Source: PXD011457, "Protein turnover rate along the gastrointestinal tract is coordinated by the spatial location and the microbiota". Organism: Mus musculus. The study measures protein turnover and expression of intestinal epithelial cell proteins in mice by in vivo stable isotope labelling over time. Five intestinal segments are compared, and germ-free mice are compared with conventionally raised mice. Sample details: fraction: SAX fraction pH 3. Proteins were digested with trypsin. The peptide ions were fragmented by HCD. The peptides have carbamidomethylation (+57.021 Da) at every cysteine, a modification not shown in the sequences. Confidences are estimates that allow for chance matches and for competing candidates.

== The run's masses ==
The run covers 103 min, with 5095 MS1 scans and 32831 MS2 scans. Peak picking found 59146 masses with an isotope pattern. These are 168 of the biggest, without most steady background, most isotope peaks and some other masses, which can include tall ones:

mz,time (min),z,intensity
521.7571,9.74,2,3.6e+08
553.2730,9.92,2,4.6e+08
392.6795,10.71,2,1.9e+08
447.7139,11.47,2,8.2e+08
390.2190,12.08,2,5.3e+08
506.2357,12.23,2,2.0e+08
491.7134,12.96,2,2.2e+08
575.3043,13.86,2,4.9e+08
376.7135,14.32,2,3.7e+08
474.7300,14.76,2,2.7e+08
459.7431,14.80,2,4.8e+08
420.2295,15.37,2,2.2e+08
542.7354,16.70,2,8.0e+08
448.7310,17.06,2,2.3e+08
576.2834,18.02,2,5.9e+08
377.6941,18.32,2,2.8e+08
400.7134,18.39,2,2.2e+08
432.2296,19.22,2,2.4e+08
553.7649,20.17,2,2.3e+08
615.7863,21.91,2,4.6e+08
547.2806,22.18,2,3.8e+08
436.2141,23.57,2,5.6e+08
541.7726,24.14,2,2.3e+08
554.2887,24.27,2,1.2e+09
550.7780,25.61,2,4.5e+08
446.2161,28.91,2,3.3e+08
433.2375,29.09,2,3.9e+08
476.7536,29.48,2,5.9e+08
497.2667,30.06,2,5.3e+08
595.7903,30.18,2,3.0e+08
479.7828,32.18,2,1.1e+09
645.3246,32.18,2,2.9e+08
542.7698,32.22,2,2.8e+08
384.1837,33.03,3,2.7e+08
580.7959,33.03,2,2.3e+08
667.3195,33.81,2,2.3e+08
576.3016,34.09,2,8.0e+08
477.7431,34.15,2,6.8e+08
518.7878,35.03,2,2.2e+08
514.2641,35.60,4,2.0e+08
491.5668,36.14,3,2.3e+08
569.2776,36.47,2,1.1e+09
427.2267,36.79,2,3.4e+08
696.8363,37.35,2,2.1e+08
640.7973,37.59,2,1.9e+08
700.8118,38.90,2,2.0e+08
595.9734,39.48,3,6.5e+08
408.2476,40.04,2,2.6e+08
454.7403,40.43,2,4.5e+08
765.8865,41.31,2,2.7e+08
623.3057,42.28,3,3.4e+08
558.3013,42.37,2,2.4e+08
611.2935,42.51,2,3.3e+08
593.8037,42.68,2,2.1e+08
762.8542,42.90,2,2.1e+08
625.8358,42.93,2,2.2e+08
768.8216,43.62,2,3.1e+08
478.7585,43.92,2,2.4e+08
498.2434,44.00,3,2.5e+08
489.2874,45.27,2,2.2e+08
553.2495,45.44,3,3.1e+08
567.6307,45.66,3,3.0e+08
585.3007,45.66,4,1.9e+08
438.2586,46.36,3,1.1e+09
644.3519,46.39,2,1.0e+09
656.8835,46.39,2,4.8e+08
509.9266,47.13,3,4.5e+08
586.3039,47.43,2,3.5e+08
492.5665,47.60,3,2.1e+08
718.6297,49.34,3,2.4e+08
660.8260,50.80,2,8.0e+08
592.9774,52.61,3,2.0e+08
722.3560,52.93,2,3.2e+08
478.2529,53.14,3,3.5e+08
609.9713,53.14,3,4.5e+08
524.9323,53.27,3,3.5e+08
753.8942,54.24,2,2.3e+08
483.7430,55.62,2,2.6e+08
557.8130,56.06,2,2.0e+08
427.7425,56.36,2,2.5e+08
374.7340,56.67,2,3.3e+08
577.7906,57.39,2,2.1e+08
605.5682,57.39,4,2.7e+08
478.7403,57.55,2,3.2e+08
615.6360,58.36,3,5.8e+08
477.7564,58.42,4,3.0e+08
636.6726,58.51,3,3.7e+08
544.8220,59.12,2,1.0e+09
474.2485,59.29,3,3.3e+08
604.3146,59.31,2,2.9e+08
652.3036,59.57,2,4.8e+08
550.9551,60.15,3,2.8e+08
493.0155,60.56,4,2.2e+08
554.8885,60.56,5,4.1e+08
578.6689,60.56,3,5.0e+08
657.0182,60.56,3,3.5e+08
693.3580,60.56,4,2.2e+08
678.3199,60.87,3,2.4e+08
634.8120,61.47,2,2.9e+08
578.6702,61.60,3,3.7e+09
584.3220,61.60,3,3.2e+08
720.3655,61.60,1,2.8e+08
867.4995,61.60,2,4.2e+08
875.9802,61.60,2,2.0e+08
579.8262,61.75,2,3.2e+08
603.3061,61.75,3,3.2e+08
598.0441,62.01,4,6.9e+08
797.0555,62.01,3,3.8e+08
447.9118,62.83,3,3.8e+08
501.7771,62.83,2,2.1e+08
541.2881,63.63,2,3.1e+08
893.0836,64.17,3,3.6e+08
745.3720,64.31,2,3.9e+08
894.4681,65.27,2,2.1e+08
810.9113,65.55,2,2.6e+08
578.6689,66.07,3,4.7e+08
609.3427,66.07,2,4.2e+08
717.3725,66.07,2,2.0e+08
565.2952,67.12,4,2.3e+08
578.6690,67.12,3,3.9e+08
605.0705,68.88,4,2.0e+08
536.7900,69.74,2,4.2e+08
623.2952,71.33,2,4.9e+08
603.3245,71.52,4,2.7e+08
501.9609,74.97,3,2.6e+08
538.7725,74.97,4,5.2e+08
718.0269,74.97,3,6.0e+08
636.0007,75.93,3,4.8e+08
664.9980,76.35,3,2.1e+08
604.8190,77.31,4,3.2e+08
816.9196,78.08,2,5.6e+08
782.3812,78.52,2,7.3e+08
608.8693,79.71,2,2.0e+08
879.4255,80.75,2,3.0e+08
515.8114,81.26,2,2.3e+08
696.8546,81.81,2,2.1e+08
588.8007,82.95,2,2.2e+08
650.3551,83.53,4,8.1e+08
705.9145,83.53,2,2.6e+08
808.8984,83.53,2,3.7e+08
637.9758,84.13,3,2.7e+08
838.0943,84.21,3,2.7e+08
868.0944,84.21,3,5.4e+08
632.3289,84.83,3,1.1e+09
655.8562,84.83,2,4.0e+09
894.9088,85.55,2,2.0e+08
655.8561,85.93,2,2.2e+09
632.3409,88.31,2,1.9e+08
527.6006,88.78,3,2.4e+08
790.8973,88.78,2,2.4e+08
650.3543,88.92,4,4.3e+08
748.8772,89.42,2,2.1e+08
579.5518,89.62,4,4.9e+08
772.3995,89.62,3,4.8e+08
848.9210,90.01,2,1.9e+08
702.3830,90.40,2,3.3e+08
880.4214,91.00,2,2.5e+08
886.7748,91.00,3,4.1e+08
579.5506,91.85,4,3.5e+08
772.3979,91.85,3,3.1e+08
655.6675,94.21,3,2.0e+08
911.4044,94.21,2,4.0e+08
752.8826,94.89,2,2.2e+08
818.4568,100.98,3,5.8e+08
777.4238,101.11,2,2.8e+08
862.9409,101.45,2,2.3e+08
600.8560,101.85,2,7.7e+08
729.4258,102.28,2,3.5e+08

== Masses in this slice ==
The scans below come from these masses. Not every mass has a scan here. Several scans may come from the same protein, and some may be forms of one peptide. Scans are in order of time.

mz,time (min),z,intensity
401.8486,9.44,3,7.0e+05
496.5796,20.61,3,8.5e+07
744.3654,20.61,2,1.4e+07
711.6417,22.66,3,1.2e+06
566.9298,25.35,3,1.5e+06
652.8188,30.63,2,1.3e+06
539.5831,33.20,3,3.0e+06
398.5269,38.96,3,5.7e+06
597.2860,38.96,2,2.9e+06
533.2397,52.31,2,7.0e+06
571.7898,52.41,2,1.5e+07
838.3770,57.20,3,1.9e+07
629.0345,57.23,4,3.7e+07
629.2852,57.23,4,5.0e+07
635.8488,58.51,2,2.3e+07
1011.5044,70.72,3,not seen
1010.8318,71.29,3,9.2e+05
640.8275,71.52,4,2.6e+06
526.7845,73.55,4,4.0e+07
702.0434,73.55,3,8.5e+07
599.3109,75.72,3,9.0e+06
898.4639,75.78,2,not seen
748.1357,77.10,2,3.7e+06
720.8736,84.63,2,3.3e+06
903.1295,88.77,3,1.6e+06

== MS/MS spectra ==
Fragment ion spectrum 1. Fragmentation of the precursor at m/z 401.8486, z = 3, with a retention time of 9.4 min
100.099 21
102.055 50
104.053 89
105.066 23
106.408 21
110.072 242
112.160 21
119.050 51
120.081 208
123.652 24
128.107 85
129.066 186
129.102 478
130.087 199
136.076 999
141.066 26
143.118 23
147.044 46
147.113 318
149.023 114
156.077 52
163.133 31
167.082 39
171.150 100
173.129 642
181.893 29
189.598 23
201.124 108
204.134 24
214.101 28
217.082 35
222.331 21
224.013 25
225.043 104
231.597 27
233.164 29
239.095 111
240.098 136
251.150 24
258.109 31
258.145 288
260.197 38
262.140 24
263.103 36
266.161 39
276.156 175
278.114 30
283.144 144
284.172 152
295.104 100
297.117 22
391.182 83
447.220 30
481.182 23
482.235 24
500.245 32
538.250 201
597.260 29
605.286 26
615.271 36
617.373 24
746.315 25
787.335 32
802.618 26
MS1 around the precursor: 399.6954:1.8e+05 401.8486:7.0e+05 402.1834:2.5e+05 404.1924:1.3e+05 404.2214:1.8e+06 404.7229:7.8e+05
Ions assigned: 147.113: y1 +K; 284.172: y2 +H; 500.245: y4 +TD; 615.271: y5 +D; 746.315: y6 +M; 201.124: b2 +SI; 129.102: y1-18; 130.087: y1-17; 266.161: y2-18; 482.235: y4-18; 597.260: y5-18; 787.335: b7-18; 173.129: a2; 102.055: imm E; 104.053: imm M; 110.072: imm H
Possible identities:
* SIEQMDTDHK, probability 0.99
From: Thyroid hormone receptor interactor 11 (Trip11, B2RY51)

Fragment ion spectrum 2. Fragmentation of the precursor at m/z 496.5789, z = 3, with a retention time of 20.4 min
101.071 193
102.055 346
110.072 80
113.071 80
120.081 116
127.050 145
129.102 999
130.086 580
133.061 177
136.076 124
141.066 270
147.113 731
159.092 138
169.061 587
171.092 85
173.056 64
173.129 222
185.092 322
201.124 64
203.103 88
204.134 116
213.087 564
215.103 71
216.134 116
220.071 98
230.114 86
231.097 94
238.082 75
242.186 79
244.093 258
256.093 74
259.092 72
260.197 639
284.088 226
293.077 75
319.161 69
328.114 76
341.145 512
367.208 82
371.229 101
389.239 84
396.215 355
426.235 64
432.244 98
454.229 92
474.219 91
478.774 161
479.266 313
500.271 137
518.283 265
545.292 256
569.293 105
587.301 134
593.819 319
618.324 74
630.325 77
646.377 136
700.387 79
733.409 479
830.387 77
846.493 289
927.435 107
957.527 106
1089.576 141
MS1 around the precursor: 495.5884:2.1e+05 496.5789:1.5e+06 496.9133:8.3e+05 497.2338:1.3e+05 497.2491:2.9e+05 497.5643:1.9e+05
Ions assigned: 147.113: y1 +K; 260.197: y2 +L; 389.239: y3 +E; 518.283: y4 +E; 646.377: y5 +K; 733.409: y6 +S; 367.208: y6^2; 846.493: y7 +L; 1089.576: y9 +DQ; 545.292: y9^2; 593.819: y10^2 +P; 396.215: y10^3; 129.102: y1-18; 130.086: y1-17; 242.186: y2-18; 371.229: y3-18; 500.271: y4-18; 957.527: y8-17; 478.774: y8-18^2; 479.266: y8-17^2; 169.061: b2-18; 284.088: b3-18; 102.055: a1; 173.056: int GD; 173.129: int LS-28; 185.092: int DP-28; 201.124: int LS; 213.087: int DP; 216.134: int SK; 231.097: int EE-28; 244.093: int DQ; 259.092: int EE; 328.114: int DPD; 341.145: int PDQ; 454.229: int PDQL; 474.219: int SKEE; 101.071: imm Q
Possible identities:
* EGDPDQLSKEELK, probability 0.99
From: Protein S100-G (S100g, P97816)

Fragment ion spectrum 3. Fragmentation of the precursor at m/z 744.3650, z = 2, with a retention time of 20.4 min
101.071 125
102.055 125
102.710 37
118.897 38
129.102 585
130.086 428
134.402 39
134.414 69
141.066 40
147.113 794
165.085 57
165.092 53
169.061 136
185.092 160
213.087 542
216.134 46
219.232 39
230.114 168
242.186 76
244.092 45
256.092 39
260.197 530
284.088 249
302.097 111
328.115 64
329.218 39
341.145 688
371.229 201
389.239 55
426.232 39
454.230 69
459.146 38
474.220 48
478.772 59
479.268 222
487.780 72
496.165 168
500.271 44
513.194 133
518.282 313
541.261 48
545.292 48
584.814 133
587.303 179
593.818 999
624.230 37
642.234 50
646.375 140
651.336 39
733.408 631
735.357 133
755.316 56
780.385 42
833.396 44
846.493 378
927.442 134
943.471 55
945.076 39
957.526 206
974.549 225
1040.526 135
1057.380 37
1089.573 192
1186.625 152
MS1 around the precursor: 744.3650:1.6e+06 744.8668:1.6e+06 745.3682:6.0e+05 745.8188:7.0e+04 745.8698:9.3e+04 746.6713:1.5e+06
Same neutral mass as scan 2, in a different charge state and at about the same time. The peaks in common include scan 2's y3, y4, y5, y6, y7, y9, y9^2 and y10^2.
Ions assigned: 147.113: y1 +K; 260.197: y2 +L; 389.239: y3 +E; 518.282: y4 +E; 646.375: y5 +K; 733.408: y6 +S; 846.493: y7 +L; 974.549: y8 +Q; 487.780: y8^2; 1089.573: y9 +D; 545.292: y9^2; 1186.625: y10 +P; 593.818: y10^2; 651.336: y11^2 +D; 302.097: b3 +EGD; 642.234: b6 +PDQ; 755.316: b7 +L; 129.102: y1-18; 130.086: y1-17; 242.186: y2-18; 371.229: y3-18; 500.271: y4-18; 957.526: y8-17; 478.772: y8-18^2; 479.268: y8-17^2; 584.814: y10-18^2; 169.061: b2-18; 284.088: b3-18; 496.165: b5-18; 624.230: b6-18; 102.055: a1; 735.357: precursor-18^2; 185.092: int DP-28; 213.087: int DP; 216.134: int SK; 244.092: int DQ; 328.115: int DPD; 329.218: int LSK; 341.145: int PDQ; 454.230: int PDQL; 474.220: int SKEE; 541.261: int PDQLS; 101.071: imm Q
Possible identities:
* EGDPDQLSKEELK, probability 0.99
From: Protein S100-G (S100g, P97816)

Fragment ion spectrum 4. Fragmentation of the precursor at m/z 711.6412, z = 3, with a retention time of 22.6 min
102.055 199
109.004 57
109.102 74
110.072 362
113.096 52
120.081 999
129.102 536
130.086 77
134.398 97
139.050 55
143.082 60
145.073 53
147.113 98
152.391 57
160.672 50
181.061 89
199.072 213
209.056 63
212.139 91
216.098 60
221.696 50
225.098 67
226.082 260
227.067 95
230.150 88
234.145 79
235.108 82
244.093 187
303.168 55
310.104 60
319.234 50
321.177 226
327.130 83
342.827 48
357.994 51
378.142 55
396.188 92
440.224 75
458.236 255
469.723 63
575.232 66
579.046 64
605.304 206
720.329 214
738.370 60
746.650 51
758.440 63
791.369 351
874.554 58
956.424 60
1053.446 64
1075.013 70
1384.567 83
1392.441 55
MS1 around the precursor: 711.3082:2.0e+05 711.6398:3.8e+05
Ions assigned: 147.113: y1 +K; 234.145: y2 +S; 321.177: y3 +S; 458.236: y4 +H; 605.304: y5 +F; 720.329: y6 +D; 791.369: y7 +A; 396.188: y7^2; 469.723: y8^2 +F; 1384.567: y12; 244.093: b2 +EN; 129.102: y1-18; 130.086: y1-17; 303.168: y3-18; 440.224: y4-18; 226.082: b2-18; 227.067: b2-17; 327.130: b3-18; 102.055: a1; 216.098: a2; 212.139: int TK-18; 225.098: int HS; 230.150: int TK; 110.072: imm H; 120.081: imm F
Possible identities:
* ENTSSTKSEDDFADFHSSK with an M+1 precursor, probability 0.99
From: Synergin gamma (Synrg, Q5SV85)

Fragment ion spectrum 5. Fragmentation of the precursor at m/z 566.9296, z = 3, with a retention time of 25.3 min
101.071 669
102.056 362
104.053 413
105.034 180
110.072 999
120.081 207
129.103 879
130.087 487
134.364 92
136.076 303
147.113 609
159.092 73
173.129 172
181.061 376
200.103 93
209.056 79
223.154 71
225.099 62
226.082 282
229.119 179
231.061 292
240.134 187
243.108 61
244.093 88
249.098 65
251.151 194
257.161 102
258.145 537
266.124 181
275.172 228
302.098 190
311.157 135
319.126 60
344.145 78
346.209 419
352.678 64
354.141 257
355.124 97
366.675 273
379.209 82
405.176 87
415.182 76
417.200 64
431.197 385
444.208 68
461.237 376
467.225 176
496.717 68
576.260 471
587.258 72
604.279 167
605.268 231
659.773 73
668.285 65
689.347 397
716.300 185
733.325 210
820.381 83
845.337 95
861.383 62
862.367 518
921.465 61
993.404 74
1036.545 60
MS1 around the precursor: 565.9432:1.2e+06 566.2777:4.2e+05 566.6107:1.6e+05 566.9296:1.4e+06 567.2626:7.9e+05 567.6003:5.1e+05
Ions assigned: 147.113: y1 +K; 275.172: y2 +Q; 346.209: y3 +A; 461.237: y4 +D; 576.260: y5 +D; 689.347: y6 +L; 820.381: y7 +M; 243.108: b2 +QN; 129.103: y1-18; 130.087: y1-17; 257.161: y2-18; 258.145: y2-17; 444.208: y4-17; 225.099: b2-18; 226.082: b2-17; 354.141: b3-18; 355.124: b3-17; 467.225: b4-18; 604.279: b5-18; 605.268: b5-17; 733.325: b6-17; 366.675: b6-18^2; 861.383: b7-18; 862.367: b7-17; 431.197: b7-18^2; 993.404: b8-17; 496.717: b8-18^2; 668.285: b11-18^2; 101.071: a1; 200.103: int AQ; 223.154: int LH-28; 229.119: int LD; 231.061: int DD; 244.093: int NE; 251.151: int LH; 266.124: int HQ; 302.098: int DDA; 344.145: int LDD; 379.209: int LHQ; 415.182: int LDDA; 102.056: imm E; 104.053: imm M; 110.072: imm H
Possible identities:
* QNELHQEMLDDAQK, probability 0.99
From: Thyroid hormone receptor interactor 11 (Trip11, B2RY51)

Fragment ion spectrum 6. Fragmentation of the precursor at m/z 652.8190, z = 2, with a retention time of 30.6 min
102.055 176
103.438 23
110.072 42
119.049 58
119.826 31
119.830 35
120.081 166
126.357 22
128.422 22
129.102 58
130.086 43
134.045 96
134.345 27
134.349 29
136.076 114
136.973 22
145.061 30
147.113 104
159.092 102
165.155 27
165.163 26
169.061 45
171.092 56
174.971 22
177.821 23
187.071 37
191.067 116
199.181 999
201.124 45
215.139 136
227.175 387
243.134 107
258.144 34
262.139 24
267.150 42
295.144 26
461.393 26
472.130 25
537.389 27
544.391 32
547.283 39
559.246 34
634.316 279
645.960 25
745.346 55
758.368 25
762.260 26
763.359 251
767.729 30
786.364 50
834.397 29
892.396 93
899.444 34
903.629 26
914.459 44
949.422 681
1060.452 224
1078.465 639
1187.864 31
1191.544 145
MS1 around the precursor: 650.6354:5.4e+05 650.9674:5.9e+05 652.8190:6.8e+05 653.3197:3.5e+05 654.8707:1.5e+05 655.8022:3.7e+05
Ions assigned: 134.045: y1 +D; 191.067: y2 +G; 547.283: y5 +RLS; 634.316: y6 +S; 763.359: y7 +E; 892.396: y8 +E; 949.422: y9 +G; 1078.465: y10 +E; 1191.544: y11 +L; 227.175: b2 +LL; 914.459: b8; 745.346: y7-18; 1060.452: y10-18; 199.181: a2; 145.061: int SG; 169.061: int EG-18; 187.071: int EG; 201.124: int LS; 215.139: int LE-28; 243.134: int LE; 258.144: int LSG; 102.055: imm E
Possible identities:
* LLEGEESRLSGD, probability 0.99
From: Keratin, type II cytoskeletal 7 (Krt7, Q9DCV7) (or a close relative)

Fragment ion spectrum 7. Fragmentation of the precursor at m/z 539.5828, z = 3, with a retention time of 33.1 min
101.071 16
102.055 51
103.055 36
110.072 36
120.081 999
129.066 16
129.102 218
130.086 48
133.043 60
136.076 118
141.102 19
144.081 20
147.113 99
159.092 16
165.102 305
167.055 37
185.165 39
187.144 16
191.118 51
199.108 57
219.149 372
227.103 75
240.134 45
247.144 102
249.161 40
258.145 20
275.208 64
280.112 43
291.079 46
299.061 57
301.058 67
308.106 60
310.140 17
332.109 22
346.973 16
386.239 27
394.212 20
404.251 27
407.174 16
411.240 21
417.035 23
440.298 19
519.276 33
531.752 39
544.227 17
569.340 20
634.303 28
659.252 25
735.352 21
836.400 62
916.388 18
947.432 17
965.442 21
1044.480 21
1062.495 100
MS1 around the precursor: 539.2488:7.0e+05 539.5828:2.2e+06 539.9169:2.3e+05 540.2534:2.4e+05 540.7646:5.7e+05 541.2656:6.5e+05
Ions assigned: 147.113: y1 +K; 275.208: y2 +K; 404.251: y3 +E; 519.276: y4 +D; 634.303: y5 +D; 735.352: y6 +T; 836.400: y7 +T; 965.442: y8 +E; 1062.495: y9 +P; 531.752: y9^2; 247.144: b2 +FV; 394.212: b3 +F; 129.102: y1-18; 130.086: y1-17; 386.239: y3-18; 947.432: y8-18; 1044.480: y9-18; 219.149: a2; 199.108: int PE-28; 227.103: int PE; 240.134: int EK-18; 258.145: int EK; 280.112: int FC-28; 308.106: int FC; 332.109: int TDD; 407.174: int VFC; 544.227: int PETTD; 659.252: int PETTDD; 102.055: imm E; 120.081: imm F; 133.043: imm C(cam)
Possible identities:
* FVFCPETTDDEKK with an M+1 precursor, probability 0.99
From: Rab5 GDP/GTP exchange factor (Rabgef1, Q9JM13)

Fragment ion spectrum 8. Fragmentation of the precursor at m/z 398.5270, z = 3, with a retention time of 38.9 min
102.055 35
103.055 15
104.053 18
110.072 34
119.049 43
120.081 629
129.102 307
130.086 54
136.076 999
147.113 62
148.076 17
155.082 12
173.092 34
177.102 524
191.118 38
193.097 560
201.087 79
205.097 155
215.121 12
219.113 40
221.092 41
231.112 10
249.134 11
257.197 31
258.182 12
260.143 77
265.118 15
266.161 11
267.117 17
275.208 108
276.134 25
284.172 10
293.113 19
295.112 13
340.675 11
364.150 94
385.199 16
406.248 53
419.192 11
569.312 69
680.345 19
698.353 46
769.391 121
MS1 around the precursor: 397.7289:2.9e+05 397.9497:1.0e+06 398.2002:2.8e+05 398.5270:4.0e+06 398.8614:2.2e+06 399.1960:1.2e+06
Ions assigned: 147.113: y1 +K; 275.208: y2 +K; 406.248: y3 +M; 569.312: y4 +Y; 698.353: y5 +E; 769.391: y6 +A; 385.199: y6^2; 221.092: b2 +GY; 129.102: y1-18; 130.086: y1-17; 257.197: y2-18; 258.182: y2-17; 680.345: y5-18; 340.675: y5-18^2; 193.097: a2; 173.092: int AE-28; 177.102: int GF-28; 191.118: int FA-28; 201.087: int AE; 205.097: int GF; 219.113: int FA; 260.143: int MK; 265.118: int EY-28; 267.117: int YM-28; 276.134: int GFA; 293.113: int EY; 295.112: int YM; 364.150: int AEY; 102.055: imm E; 104.053: imm M; 120.081: imm F; 136.076: imm Y
Possible identities:
* GYGFAEYMKK, probability 0.99
From: Ribonucleoprotein PTB-binding 1 (Raver1, Q9CW46)

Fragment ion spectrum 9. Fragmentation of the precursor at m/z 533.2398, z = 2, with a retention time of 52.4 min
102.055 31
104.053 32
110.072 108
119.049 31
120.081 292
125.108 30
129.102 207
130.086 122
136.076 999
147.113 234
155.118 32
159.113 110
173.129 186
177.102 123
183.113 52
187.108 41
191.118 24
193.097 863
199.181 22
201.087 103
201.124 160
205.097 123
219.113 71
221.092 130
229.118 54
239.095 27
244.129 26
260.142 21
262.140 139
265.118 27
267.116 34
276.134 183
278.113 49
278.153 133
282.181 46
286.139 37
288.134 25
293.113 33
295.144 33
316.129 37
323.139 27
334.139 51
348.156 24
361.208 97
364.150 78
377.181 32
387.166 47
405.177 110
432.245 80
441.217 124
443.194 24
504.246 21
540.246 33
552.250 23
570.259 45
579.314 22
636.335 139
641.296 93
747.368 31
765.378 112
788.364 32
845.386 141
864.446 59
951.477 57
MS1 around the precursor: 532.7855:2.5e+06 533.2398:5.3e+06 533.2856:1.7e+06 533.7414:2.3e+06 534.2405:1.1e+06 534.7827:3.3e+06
Compared with scan 8, this peptide measures about 128.09 Da lighter. Shared peaks include scan 8's b2 and y1. Moved by the same mass: that scan's y3 to 278.153 (y2 here), y4 to 441.217 (y3 here), y5 to 570.259 (y4 here), y6 to 641.296 (y5 here).
Ions assigned: 147.113: y1 +K; 278.153: y2 +M; 441.217: y3 +Y; 570.259: y4 +E; 641.296: y5 +A; 788.364: y6 +F; 845.386: y7 +G; 221.092: b2 +GY; 278.113: b3 +G; 129.102: y1-18; 130.086: y1-17; 260.142: y2-18; 552.250: y4-18; 193.097: a2; 177.102: int GF-28; 191.118: int FA-28; 201.087: int AE; 205.097: int GF; 219.113: int FA; 265.118: int EY-28; 276.134: int GFA; 293.113: int EY; 348.156: int FAE; 364.150: int AEY; 405.177: int GFAE; 102.055: imm E; 104.053: imm M; 120.081: imm F; 136.076: imm Y
Possible identities:
* GYGFAEYMK, probability 0.99
From: Ribonucleoprotein PTB-binding 1 (Raver1, Q9CW46)
Probable co-eluting peptide: LSVEGFAVDK [z=2] - 201.124: b2; 262.140: y2; 361.208: y3; 432.245: y4; 579.314: y5; 636.335: y6; 765.378: y7; 864.446: y8; 951.477: y9

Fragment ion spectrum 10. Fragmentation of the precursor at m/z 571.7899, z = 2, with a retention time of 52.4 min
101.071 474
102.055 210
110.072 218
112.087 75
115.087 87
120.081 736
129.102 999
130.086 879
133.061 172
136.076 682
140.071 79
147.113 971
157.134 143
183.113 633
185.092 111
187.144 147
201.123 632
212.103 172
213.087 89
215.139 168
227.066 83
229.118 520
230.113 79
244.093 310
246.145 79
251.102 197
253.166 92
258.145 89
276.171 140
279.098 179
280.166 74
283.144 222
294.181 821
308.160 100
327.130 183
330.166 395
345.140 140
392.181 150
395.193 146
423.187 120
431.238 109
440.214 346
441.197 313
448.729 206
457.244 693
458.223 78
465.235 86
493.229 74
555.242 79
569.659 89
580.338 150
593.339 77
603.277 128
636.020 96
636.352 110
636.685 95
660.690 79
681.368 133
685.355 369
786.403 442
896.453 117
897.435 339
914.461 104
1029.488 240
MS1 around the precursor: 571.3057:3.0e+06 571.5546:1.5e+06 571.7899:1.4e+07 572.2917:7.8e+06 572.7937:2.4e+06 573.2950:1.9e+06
Ions assigned: 147.113: y1 +K; 294.181: y2 +F; 457.244: y3 +Y; 685.355: y5 +LD; 786.403: y6 +T; 914.461: y7 +Q; 1029.488: y8 +D; 229.118: b2 +LD; 458.223: b4 +QT; 129.102: y1-18; 130.086: y1-17; 276.171: y2-18; 555.242: y4-17; 896.453: y7-18; 897.435: y7-17; 448.729: y7-18^2; 440.214: b4-18; 441.197: b4-17; 201.123: a2; 187.144: int TL-28; 212.103: int QT-18; 215.139: int TL; 230.113: int QT; 244.093: int DQ; 251.102: int DY-28; 279.098: int DY; 327.130: int DQT-18; 330.166: int TLD; 345.140: int DQT; 392.181: int LDY; 493.229: int TLDY; 101.071: imm Q; 120.081: imm F; 136.076: imm Y
Possible identities:
* LDQTLDYFK, probability 0.99
From: Cadherin-related family member 5 (Cdhr5, Q8VHF2)

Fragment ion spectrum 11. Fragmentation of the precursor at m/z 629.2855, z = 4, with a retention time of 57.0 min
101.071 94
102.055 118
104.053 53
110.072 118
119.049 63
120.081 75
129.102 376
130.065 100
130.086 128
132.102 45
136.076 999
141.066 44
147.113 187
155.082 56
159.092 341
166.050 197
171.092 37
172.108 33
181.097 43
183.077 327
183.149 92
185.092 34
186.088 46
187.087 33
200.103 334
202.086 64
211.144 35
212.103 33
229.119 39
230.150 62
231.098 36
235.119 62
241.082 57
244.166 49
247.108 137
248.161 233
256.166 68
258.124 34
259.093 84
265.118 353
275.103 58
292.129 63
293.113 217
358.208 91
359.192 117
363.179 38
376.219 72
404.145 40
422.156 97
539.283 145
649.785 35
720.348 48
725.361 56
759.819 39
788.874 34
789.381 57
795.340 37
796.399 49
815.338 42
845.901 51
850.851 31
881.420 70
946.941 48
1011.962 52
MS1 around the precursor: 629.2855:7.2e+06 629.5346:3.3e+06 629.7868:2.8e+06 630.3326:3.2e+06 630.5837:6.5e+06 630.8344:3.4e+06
Ions assigned: 147.113: y1 +K; 248.161: y2 +T; 376.219: y3 +Q; 539.283: y4 +Y; 725.361: y5 +W; 796.399: y6 +A; 720.348: y12^2; 788.874: y13^2 +H; 845.901: y14^2 +N; 881.420: y15^2 +A; 946.941: y16^2 +M; 200.103: b2 +AQ; 129.102: y1-18; 130.086: y1-17; 230.150: y2-18; 358.208: y3-18; 359.192: y3-17; 183.077: b2-17; 850.851: b15-17^2; 172.108: a2; 186.088: int AN; 231.098: int EE-28; 241.082: int EE-18; 258.124: int AW; 259.093: int EE; 265.118: int YE-28; 275.103: int YE-18; 292.129: int QY; 293.113: int YE; 404.145: int YEE-18; 422.156: int YEE; 101.071: imm Q; 102.055: imm E; 104.053: imm M; 110.072: imm H; 136.076: imm Y; 159.092: imm W; 789.381: y13^2 isotope
Possible identities:
* AQYEEMANHSRAEAEAWYQTK with an M+1 precursor, probability 0.99
From: Keratin, type II cytoskeletal 7 (Krt7, Q9DCV7) (or a close relative)

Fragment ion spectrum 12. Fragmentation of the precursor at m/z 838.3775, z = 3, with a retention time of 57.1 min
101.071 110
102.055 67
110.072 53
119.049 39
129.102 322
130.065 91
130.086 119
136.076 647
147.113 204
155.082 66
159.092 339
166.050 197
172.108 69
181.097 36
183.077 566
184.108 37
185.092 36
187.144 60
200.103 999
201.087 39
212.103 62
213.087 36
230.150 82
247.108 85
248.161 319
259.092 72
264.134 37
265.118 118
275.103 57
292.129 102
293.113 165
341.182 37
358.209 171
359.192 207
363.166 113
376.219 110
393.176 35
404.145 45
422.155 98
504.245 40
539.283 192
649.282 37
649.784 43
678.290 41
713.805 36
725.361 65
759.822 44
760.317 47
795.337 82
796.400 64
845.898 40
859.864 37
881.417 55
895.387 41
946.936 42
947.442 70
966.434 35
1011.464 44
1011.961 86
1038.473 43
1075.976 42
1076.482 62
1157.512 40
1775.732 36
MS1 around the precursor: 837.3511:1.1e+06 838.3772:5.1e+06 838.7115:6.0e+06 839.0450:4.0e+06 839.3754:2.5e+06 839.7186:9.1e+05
Ions assigned: 147.113: y1 +K; 248.161: y2 +T; 376.219: y3 +Q; 539.283: y4 +Y; 725.361: y5 +W; 796.400: y6 +A; 845.898: y14^2; 881.417: y15^2 +A; 946.936: y16^2 +M; 1011.464: y17^2 +E; 1075.976: y18^2 +E; 1157.512: y19^2 +Y; 200.103: b2 +AQ; 363.166: b3 +Y; 129.102: y1-18; 130.086: y1-17; 230.150: y2-18; 358.209: y3-18; 359.192: y3-17; 183.077: b2-17; 172.108: a2; 201.087: int AE; 259.092: int EE; 264.134: int QY-28; 265.118: int YE-28; 275.103: int YE-18; 292.129: int QY; 293.113: int YE; 393.176: int YQT; 404.145: int YEE-18; 422.155: int YEE; 101.071: imm Q; 102.055: imm E; 110.072: imm H; 136.076: imm Y; 159.092: imm W; 947.442: y16^2 isotope; 1011.961: y17^2 isotope; 1076.482: y18^2 isotope
Possible identities:
* AQYEEMANHSRAEAEAWYQTK, probability 0.99
From: Keratin, type II cytoskeletal 7 (Krt7, Q9DCV7) (or a close relative)

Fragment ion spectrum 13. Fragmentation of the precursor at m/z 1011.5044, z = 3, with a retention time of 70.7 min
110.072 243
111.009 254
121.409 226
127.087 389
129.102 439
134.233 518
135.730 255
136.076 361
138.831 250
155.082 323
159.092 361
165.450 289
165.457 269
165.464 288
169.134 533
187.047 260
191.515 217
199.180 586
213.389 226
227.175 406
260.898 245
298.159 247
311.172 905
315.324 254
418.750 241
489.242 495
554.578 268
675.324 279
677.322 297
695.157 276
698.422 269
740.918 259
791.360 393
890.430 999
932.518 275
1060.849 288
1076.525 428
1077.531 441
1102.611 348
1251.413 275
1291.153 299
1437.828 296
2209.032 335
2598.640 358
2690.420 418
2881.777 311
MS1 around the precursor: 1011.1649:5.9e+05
Ions assigned: 489.242: y6; 677.322: y8 +ST; 791.360: y9 +N; 890.430: y10 +V; 1076.525: y12 +SV; 227.175: b2 +LL; 129.102: y1-18; 199.180: a2; 311.172: int PVN; 1077.531: y12 isotope
Possible identities:
* LLEGEESRLSGDGMGPVNISVVNSTGGNGGK with an M+2 precursor, probability 0.60
From: Keratin, type II cytoskeletal 7 (Krt7, Q9DCV7) (or a close relative), if the peptide is right

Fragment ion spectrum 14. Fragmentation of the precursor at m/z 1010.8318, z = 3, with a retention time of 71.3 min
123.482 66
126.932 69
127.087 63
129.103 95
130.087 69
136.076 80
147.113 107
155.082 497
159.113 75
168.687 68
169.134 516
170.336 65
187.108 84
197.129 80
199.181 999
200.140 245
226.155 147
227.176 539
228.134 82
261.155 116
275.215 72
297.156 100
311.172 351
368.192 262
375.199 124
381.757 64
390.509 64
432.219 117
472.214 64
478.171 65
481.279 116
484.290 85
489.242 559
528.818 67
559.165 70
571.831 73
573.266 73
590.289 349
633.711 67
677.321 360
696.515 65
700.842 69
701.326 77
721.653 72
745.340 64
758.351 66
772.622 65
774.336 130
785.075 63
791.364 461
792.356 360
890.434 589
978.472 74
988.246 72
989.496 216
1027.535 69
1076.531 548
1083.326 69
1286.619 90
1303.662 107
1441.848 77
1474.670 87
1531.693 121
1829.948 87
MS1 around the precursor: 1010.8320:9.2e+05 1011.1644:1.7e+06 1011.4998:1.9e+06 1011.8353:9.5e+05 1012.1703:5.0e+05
Ions assigned: 147.113: y1 +K; 261.155: y3 +GG; 375.199: y4 +N; 432.219: y5 +G; 489.242: y6 +G; 590.289: y7 +T; 677.321: y8 +S; 791.364: y9 +N; 890.434: y10 +V; 989.496: y11 +V; 1076.531: y12 +S; 1303.662: y14 +NI; 227.176: b2 +LL; 758.351: b7; 1027.535: b9 +RL; 1286.619: b12 +SGD; 1474.670: b14 +GM; 1531.693: b15 +G; 129.103: y1-18; 130.087: y1-17; 187.108: y2-17; 472.214: y6-17; 573.266: y7-17; 774.336: y9-17; 199.181: a2; 127.087: int GP-28; 155.082: int GP; 169.134: int PV-28; 197.129: int PV; 200.140: int NI-28; 228.134: int NI; 311.172: int PVN; 368.192: int GPVN
Possible identities:
* LLEGEESRLSGDGMGPVNISVVNSTGGNGGK, probability 0.99
From: Keratin, type II cytoskeletal 7 (Krt7, Q9DCV7) (or a close relative)

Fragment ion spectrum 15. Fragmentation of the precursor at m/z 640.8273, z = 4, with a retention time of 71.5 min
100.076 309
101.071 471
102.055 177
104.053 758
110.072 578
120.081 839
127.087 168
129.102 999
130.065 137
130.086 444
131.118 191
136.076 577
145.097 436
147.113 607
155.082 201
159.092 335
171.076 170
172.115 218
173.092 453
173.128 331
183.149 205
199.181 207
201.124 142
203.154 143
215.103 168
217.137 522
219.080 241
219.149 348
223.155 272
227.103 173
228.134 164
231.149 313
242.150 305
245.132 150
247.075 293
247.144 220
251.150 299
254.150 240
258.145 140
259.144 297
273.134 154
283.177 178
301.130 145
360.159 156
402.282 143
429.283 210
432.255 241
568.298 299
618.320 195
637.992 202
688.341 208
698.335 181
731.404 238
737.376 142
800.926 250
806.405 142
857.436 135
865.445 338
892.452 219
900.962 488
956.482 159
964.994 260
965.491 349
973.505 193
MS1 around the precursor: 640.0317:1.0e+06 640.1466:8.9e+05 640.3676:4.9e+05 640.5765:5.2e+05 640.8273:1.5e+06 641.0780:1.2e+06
Ions assigned: 147.113: y1 +K; 432.255: y3 +RE; 618.320: y5 +AD; 731.404: y6 +L; 800.926: y15^2; 865.445: y16^2 +E; 900.962: y17^2 +A; 964.994: y18^2 +Q; 173.092: b2 +AT; 129.102: y1-18; 130.086: y1-17; 258.145: y2-18; 892.452: y17-17^2; 956.482: y18-17^2; 155.082: b2-18; 254.150: b3-18; 145.097: a2; 360.159: int DML; 101.071: imm Q; 102.055: imm E; 104.053: imm M; 965.491: y18^2 isotope
Possible identities:
* ATVDMLQAEGGRIAQSAELADREK with an M+1 precursor, probability 0.90
From: Microtubule-actin cross-linking factor 1, isoforms 1/2/3/4 (Macf1, Q9QXZ0)

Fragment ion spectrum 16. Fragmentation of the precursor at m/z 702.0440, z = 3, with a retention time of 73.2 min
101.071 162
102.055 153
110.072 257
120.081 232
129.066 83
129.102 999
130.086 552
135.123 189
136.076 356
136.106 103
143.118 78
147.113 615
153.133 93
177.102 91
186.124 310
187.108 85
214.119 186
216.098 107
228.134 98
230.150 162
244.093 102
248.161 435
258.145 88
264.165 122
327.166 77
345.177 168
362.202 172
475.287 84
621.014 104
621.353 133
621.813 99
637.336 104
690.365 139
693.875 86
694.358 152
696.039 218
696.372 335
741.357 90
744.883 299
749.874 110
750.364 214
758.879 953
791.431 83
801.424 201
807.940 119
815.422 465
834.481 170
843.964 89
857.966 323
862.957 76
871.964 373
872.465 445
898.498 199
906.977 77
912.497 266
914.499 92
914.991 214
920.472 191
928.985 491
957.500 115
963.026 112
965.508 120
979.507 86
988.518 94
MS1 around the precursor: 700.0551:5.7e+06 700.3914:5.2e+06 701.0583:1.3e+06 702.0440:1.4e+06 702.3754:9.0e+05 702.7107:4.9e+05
Ions assigned: 147.113: y1 +K; 248.161: y2 +T; 362.202: y3 +N; 475.287: y4 +L; 621.014: y15^3; 244.093: b2 +QD; 694.358: b11^2; 758.879: b12^2 +E; 815.422: b13^2 +L; 871.964: b14^2 +L; 928.985: b15^2 +N; 979.507: b16^2 +T; 129.102: y1-18; 130.086: y1-17; 230.150: y2-18; 345.177: y3-17; 621.813: b10-17^2; 749.874: b12-18^2; 750.364: b12-17^2; 862.957: b14-18^2; 920.472: b15-17^2; 101.071: a1; 216.098: a2; 696.039: precursor-18^3; 696.372: precursor-17^3; 228.134: int LN; 102.055: imm E; 136.076: imm Y; 621.353: y15^3 isotope; 872.465: b14^2 isotope
Possible identities:
* QDVARQLREYQELLNTK, probability 0.99
From: Keratin, type II cytoskeletal 7 (Krt7, Q9DCV7) (or a close relative)

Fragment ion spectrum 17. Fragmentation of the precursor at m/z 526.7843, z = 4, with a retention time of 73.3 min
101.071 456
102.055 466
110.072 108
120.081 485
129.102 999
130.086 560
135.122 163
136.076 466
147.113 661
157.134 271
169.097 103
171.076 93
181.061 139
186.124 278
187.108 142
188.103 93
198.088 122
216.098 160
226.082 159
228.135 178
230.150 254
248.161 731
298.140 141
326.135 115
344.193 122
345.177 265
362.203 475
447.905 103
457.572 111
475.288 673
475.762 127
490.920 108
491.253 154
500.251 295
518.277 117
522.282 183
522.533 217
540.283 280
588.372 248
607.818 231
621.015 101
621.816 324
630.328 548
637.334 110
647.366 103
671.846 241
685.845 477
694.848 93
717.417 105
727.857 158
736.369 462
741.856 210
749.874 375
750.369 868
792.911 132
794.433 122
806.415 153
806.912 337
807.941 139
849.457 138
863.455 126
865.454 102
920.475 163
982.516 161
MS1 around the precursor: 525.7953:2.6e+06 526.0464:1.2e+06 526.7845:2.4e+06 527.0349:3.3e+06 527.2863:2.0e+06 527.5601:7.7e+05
The same neutral mass as scan 16, in a different charge state and at about the same time. The peaks in common include that scan's y1, y2, y3, y4 and y15^3.
Ions assigned: 147.113: y1 +K; 248.161: y2 +T; 362.203: y3 +N; 475.288: y4 +L; 588.372: y5 +L; 717.417: y6 +E; 621.015: y15^3; 630.328: b10^2; 129.102: y1-18; 130.086: y1-17; 230.150: y2-18; 344.193: y3-18; 345.177: y3-17; 226.082: b2-18; 326.135: b3-17; 475.762: b8-17^2; 540.283: b9-17^2; 621.816: b10-17^2; 685.845: b11-17^2; 749.874: b12-18^2; 750.369: b12-17^2; 806.415: b13-18^2; 806.912: b13-17^2; 863.455: b14-17^2; 920.475: b15-17^2; 101.071: a1; 216.098: a2; 522.282: precursor-18^4; 522.533: precursor-17^4; 228.135: int LN; 102.055: imm E; 136.076: imm Y
Possible identities:
* QDVARQLREYQELLNTK, probability 0.99
From: Keratin, type II cytoskeletal 7 (Krt7, Q9DCV7) (or a close relative)

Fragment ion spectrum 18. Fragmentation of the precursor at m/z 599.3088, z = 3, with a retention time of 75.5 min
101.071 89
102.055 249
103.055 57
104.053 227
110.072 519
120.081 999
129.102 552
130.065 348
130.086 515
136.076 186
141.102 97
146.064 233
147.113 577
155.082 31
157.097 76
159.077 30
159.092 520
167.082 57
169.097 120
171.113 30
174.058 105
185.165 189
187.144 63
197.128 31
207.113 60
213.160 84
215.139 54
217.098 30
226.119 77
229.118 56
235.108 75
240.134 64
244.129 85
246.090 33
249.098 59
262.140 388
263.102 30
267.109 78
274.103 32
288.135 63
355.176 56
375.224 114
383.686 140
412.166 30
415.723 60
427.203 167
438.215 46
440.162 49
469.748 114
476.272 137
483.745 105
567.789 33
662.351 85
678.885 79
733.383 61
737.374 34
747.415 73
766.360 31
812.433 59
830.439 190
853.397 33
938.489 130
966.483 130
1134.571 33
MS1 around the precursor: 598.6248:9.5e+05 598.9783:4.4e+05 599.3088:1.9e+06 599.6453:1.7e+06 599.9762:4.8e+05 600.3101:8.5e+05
Ions assigned: 147.113: y1 +K; 262.140: y2 +D; 375.224: y3 +L; 476.272: y4 +T; 662.351: y5 +W; 733.383: y6 +A; 830.439: y7 +P; 415.723: y7^2; 678.885: y12^2; 747.415: y13^2 +H; 174.058: b1 +(ac)-M; 440.162: b3 +EH; 766.360: b6 +GLR; 383.686: b6^2; 853.397: b7 +S; 427.203: b7^2; 966.483: b8 +I; 483.745: b8^2; 1134.571: b10 +PA; 567.789: b10^2; 129.102: y1-18; 130.086: y1-17; 244.129: y2-18; 812.433: y7-18; 146.064: a1; 412.166: a3; 938.489: a8; 141.102: int PA-28; 169.097: int PA; 171.113: int GL; 187.144: int TL-28; 197.128: int TL-18; 215.139: int TL; 229.118: int LD; 249.098: int EH-18; 267.109: int EH; 288.135: int WT; 355.176: int PAW; 102.055: imm E; 104.053: imm M; 110.072: imm H; 159.092: imm W
Possible identities:
* (ac)-MEHGLRSIPAWTLDK, probability 0.99
From: 2'-5'-oligoadenylate synthase 1A (Oas1a, P11928)

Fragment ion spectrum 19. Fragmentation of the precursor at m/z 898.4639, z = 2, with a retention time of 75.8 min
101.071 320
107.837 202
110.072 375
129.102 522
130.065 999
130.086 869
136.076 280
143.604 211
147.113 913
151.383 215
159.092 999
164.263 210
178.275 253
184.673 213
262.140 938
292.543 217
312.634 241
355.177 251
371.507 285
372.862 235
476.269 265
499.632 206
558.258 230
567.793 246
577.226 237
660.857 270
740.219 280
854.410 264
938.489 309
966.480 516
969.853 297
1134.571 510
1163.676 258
Same neutral mass as scan 18, at another charge and at about the same time. Shared peaks include scan 18's b8, b10, b10^2, y1, y2 and y4.
Ions assigned: 147.113: y1 +K; 262.140: y2 +D; 476.269: y4 +TL; 966.480: b8; 1134.571: b10 +PA; 567.793: b10^2; 129.102: y1-18; 130.086: y1-17; 938.489: a8; 355.177: int PAW; 110.072: imm H; 159.092: imm W
Possible identities:
* (ac)-MEHGLRSIPAWTLDK, probability 0.90
From: 2'-5'-oligoadenylate synthase 1A (Oas1a, P11928)

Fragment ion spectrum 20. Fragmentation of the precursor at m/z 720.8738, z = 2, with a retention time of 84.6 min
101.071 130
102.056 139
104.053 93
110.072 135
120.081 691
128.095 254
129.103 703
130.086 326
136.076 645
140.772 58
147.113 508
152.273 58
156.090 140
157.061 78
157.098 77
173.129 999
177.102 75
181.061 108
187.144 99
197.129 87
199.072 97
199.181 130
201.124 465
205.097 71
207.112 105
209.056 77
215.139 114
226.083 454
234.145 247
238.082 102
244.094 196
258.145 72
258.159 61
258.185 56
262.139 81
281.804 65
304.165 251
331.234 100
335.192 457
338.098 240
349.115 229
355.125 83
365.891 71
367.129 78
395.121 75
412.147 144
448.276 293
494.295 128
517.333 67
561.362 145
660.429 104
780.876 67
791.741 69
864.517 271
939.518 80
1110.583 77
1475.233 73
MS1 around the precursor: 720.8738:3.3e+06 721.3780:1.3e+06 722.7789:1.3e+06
Ions assigned: 147.113: y1 +K; 234.145: y2 +S; 335.192: y3 +T; 448.276: y4 +L; 561.362: y5 +I; 660.429: y6 +V; 864.517: y8 +GF; 244.094: b2 +EN; 129.103: y1-18; 130.086: y1-17; 226.083: b2-18; 355.125: b3-18; 412.147: b4-18; 102.056: a1; 304.165: int GFV; 120.081: imm F
Possible identities:
* ENEGFGFVILTSK, probability 0.99
From: Membrane-associated guanylate kinase, WW and PDZ domain-containing protein 3 (Magi3, Q9EQJ9)

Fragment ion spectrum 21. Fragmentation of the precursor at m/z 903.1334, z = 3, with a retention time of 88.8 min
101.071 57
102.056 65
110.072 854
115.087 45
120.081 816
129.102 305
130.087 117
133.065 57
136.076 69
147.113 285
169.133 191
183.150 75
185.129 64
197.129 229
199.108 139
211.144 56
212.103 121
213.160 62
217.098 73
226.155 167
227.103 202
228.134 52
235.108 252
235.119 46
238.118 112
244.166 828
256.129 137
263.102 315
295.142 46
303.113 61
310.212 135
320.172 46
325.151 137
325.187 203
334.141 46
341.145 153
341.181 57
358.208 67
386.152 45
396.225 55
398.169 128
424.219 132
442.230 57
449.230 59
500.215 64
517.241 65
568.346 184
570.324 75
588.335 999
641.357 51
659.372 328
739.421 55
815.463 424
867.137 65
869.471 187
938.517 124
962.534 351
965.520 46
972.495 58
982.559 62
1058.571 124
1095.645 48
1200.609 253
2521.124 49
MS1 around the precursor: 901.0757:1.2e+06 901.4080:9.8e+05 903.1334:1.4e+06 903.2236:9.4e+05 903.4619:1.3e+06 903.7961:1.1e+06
Ions assigned: 147.113: y1 +K; 588.335: y6; 659.372: y7 +A; 815.463: y9 +GV; 962.534: y10 +F; 263.102: b2 +FD; 334.141: b3 +A; 1200.609: b11; 129.102: y1-18; 130.087: y1-17; 570.324: y6-18; 641.357: y7-18; 972.495: y19-17^2; 235.108: a2; 185.129: int AI; 199.108: int PE-28; 212.103: int NP; 227.103: int PE; 228.134: int NL; 238.118: int PGT-18; 256.129: int PGT; 295.142: int FF; 325.187: int INP; 341.145: int NPE; 396.225: int AINP; 398.169: int PENG; 442.230: int PGTSV; 101.071: imm Q; 102.056: imm E; 120.081: imm F
Possible identities:
* FDAQGNLRAINPENGFFGVAPGTSVK with an M+1 precursor, probability 0.75
* FDAQGNLRAINPEN(deam)GFFGVAPGTSVK, probability 0.15
The extra dalton could be deamidation or an isotope peak.
From: Phosphoenolpyruvate carboxykinase, cytosolic [GTP] (Pck1, Q9Z2V4)

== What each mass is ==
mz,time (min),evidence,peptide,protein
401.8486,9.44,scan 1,SIEQMDTDHK,Trip11
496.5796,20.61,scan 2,EGDPDQLSKEELK,S100g
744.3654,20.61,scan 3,EGDPDQLSKEELK,S100g
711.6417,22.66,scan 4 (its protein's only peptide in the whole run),ENTSSTKSEDDFADFHSSK with an M+1 precursor,Synrg (rests on one peptide)
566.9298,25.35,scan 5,QNELHQEMLDDAQK,Trip11
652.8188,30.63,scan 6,LLEGEESRLSGD,Krt7 (or a close relative)
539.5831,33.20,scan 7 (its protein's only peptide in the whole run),FVFCPETTDDEKK with an M+1 precursor,Rabgef1 (rests on one peptide)
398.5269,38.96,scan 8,GYGFAEYMKK,Raver1
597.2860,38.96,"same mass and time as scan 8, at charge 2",GYGFAEYMKK,Raver1
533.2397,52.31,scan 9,GYGFAEYMK,Raver1
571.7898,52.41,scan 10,LDQTLDYFK,Cdhr5
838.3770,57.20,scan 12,AQYEEMANHSRAEAEAWYQTK,Krt7 (or a close relative)
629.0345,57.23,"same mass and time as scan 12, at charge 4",AQYEEMANHSRAEAEAWYQTK,Krt7 (or a close relative)
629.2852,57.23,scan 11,AQYEEMANHSRAEAEAWYQTK with an M+1 precursor,Krt7 (or a close relative)
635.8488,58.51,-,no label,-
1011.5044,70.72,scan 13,LLEGEESRLSGDGMGPVNISVVNSTGGNGGK with an M+2 precursor (uncertain),"Krt7 (or a close relative), if the peptide is right"
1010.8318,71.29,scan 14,LLEGEESRLSGDGMGPVNISVVNSTGGNGGK,Krt7 (or a close relative)
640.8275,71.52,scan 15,ATVDMLQAEGGRIAQSAELADREK with an M+1 precursor,Macf1
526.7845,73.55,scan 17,QDVARQLREYQELLNTK,Krt7 (or a close relative)
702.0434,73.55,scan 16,QDVARQLREYQELLNTK,Krt7 (or a close relative)
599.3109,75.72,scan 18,(ac)-MEHGLRSIPAWTLDK,Oas1a
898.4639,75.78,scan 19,(ac)-MEHGLRSIPAWTLDK,Oas1a
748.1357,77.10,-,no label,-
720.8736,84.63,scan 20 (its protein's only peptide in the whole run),ENEGFGFVILTSK,Magi3 (rests on one peptide)
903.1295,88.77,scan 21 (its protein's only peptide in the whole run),FDAQGNLRAINPENGFFGVAPGTSVK with an M+1 precursor (uncertain),Pck1 (rests on one peptide)

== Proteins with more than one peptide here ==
- Scans 1 and 5: 2 peptides of Thyroid hormone receptor interactor 11 (Trip11, B2RY51). These scans cover residues 778-787 and 1750-1763 of its 1976 residues.
- Scans 6, 11, 12, 14, 16 and 17: 4 peptides of Keratin, type II cytoskeletal 7 (Krt7, Q9DCV7). These scans cover residues 260-280, 360-376 and 389-419 of its 457 residues. Scan 13 may belong here too.
- Scans 8 and 9: 2 peptides of Ribonucleoprotein PTB-binding 1 (Raver1, Q9CW46). These scans cover residues 174-183 of its 748 residues.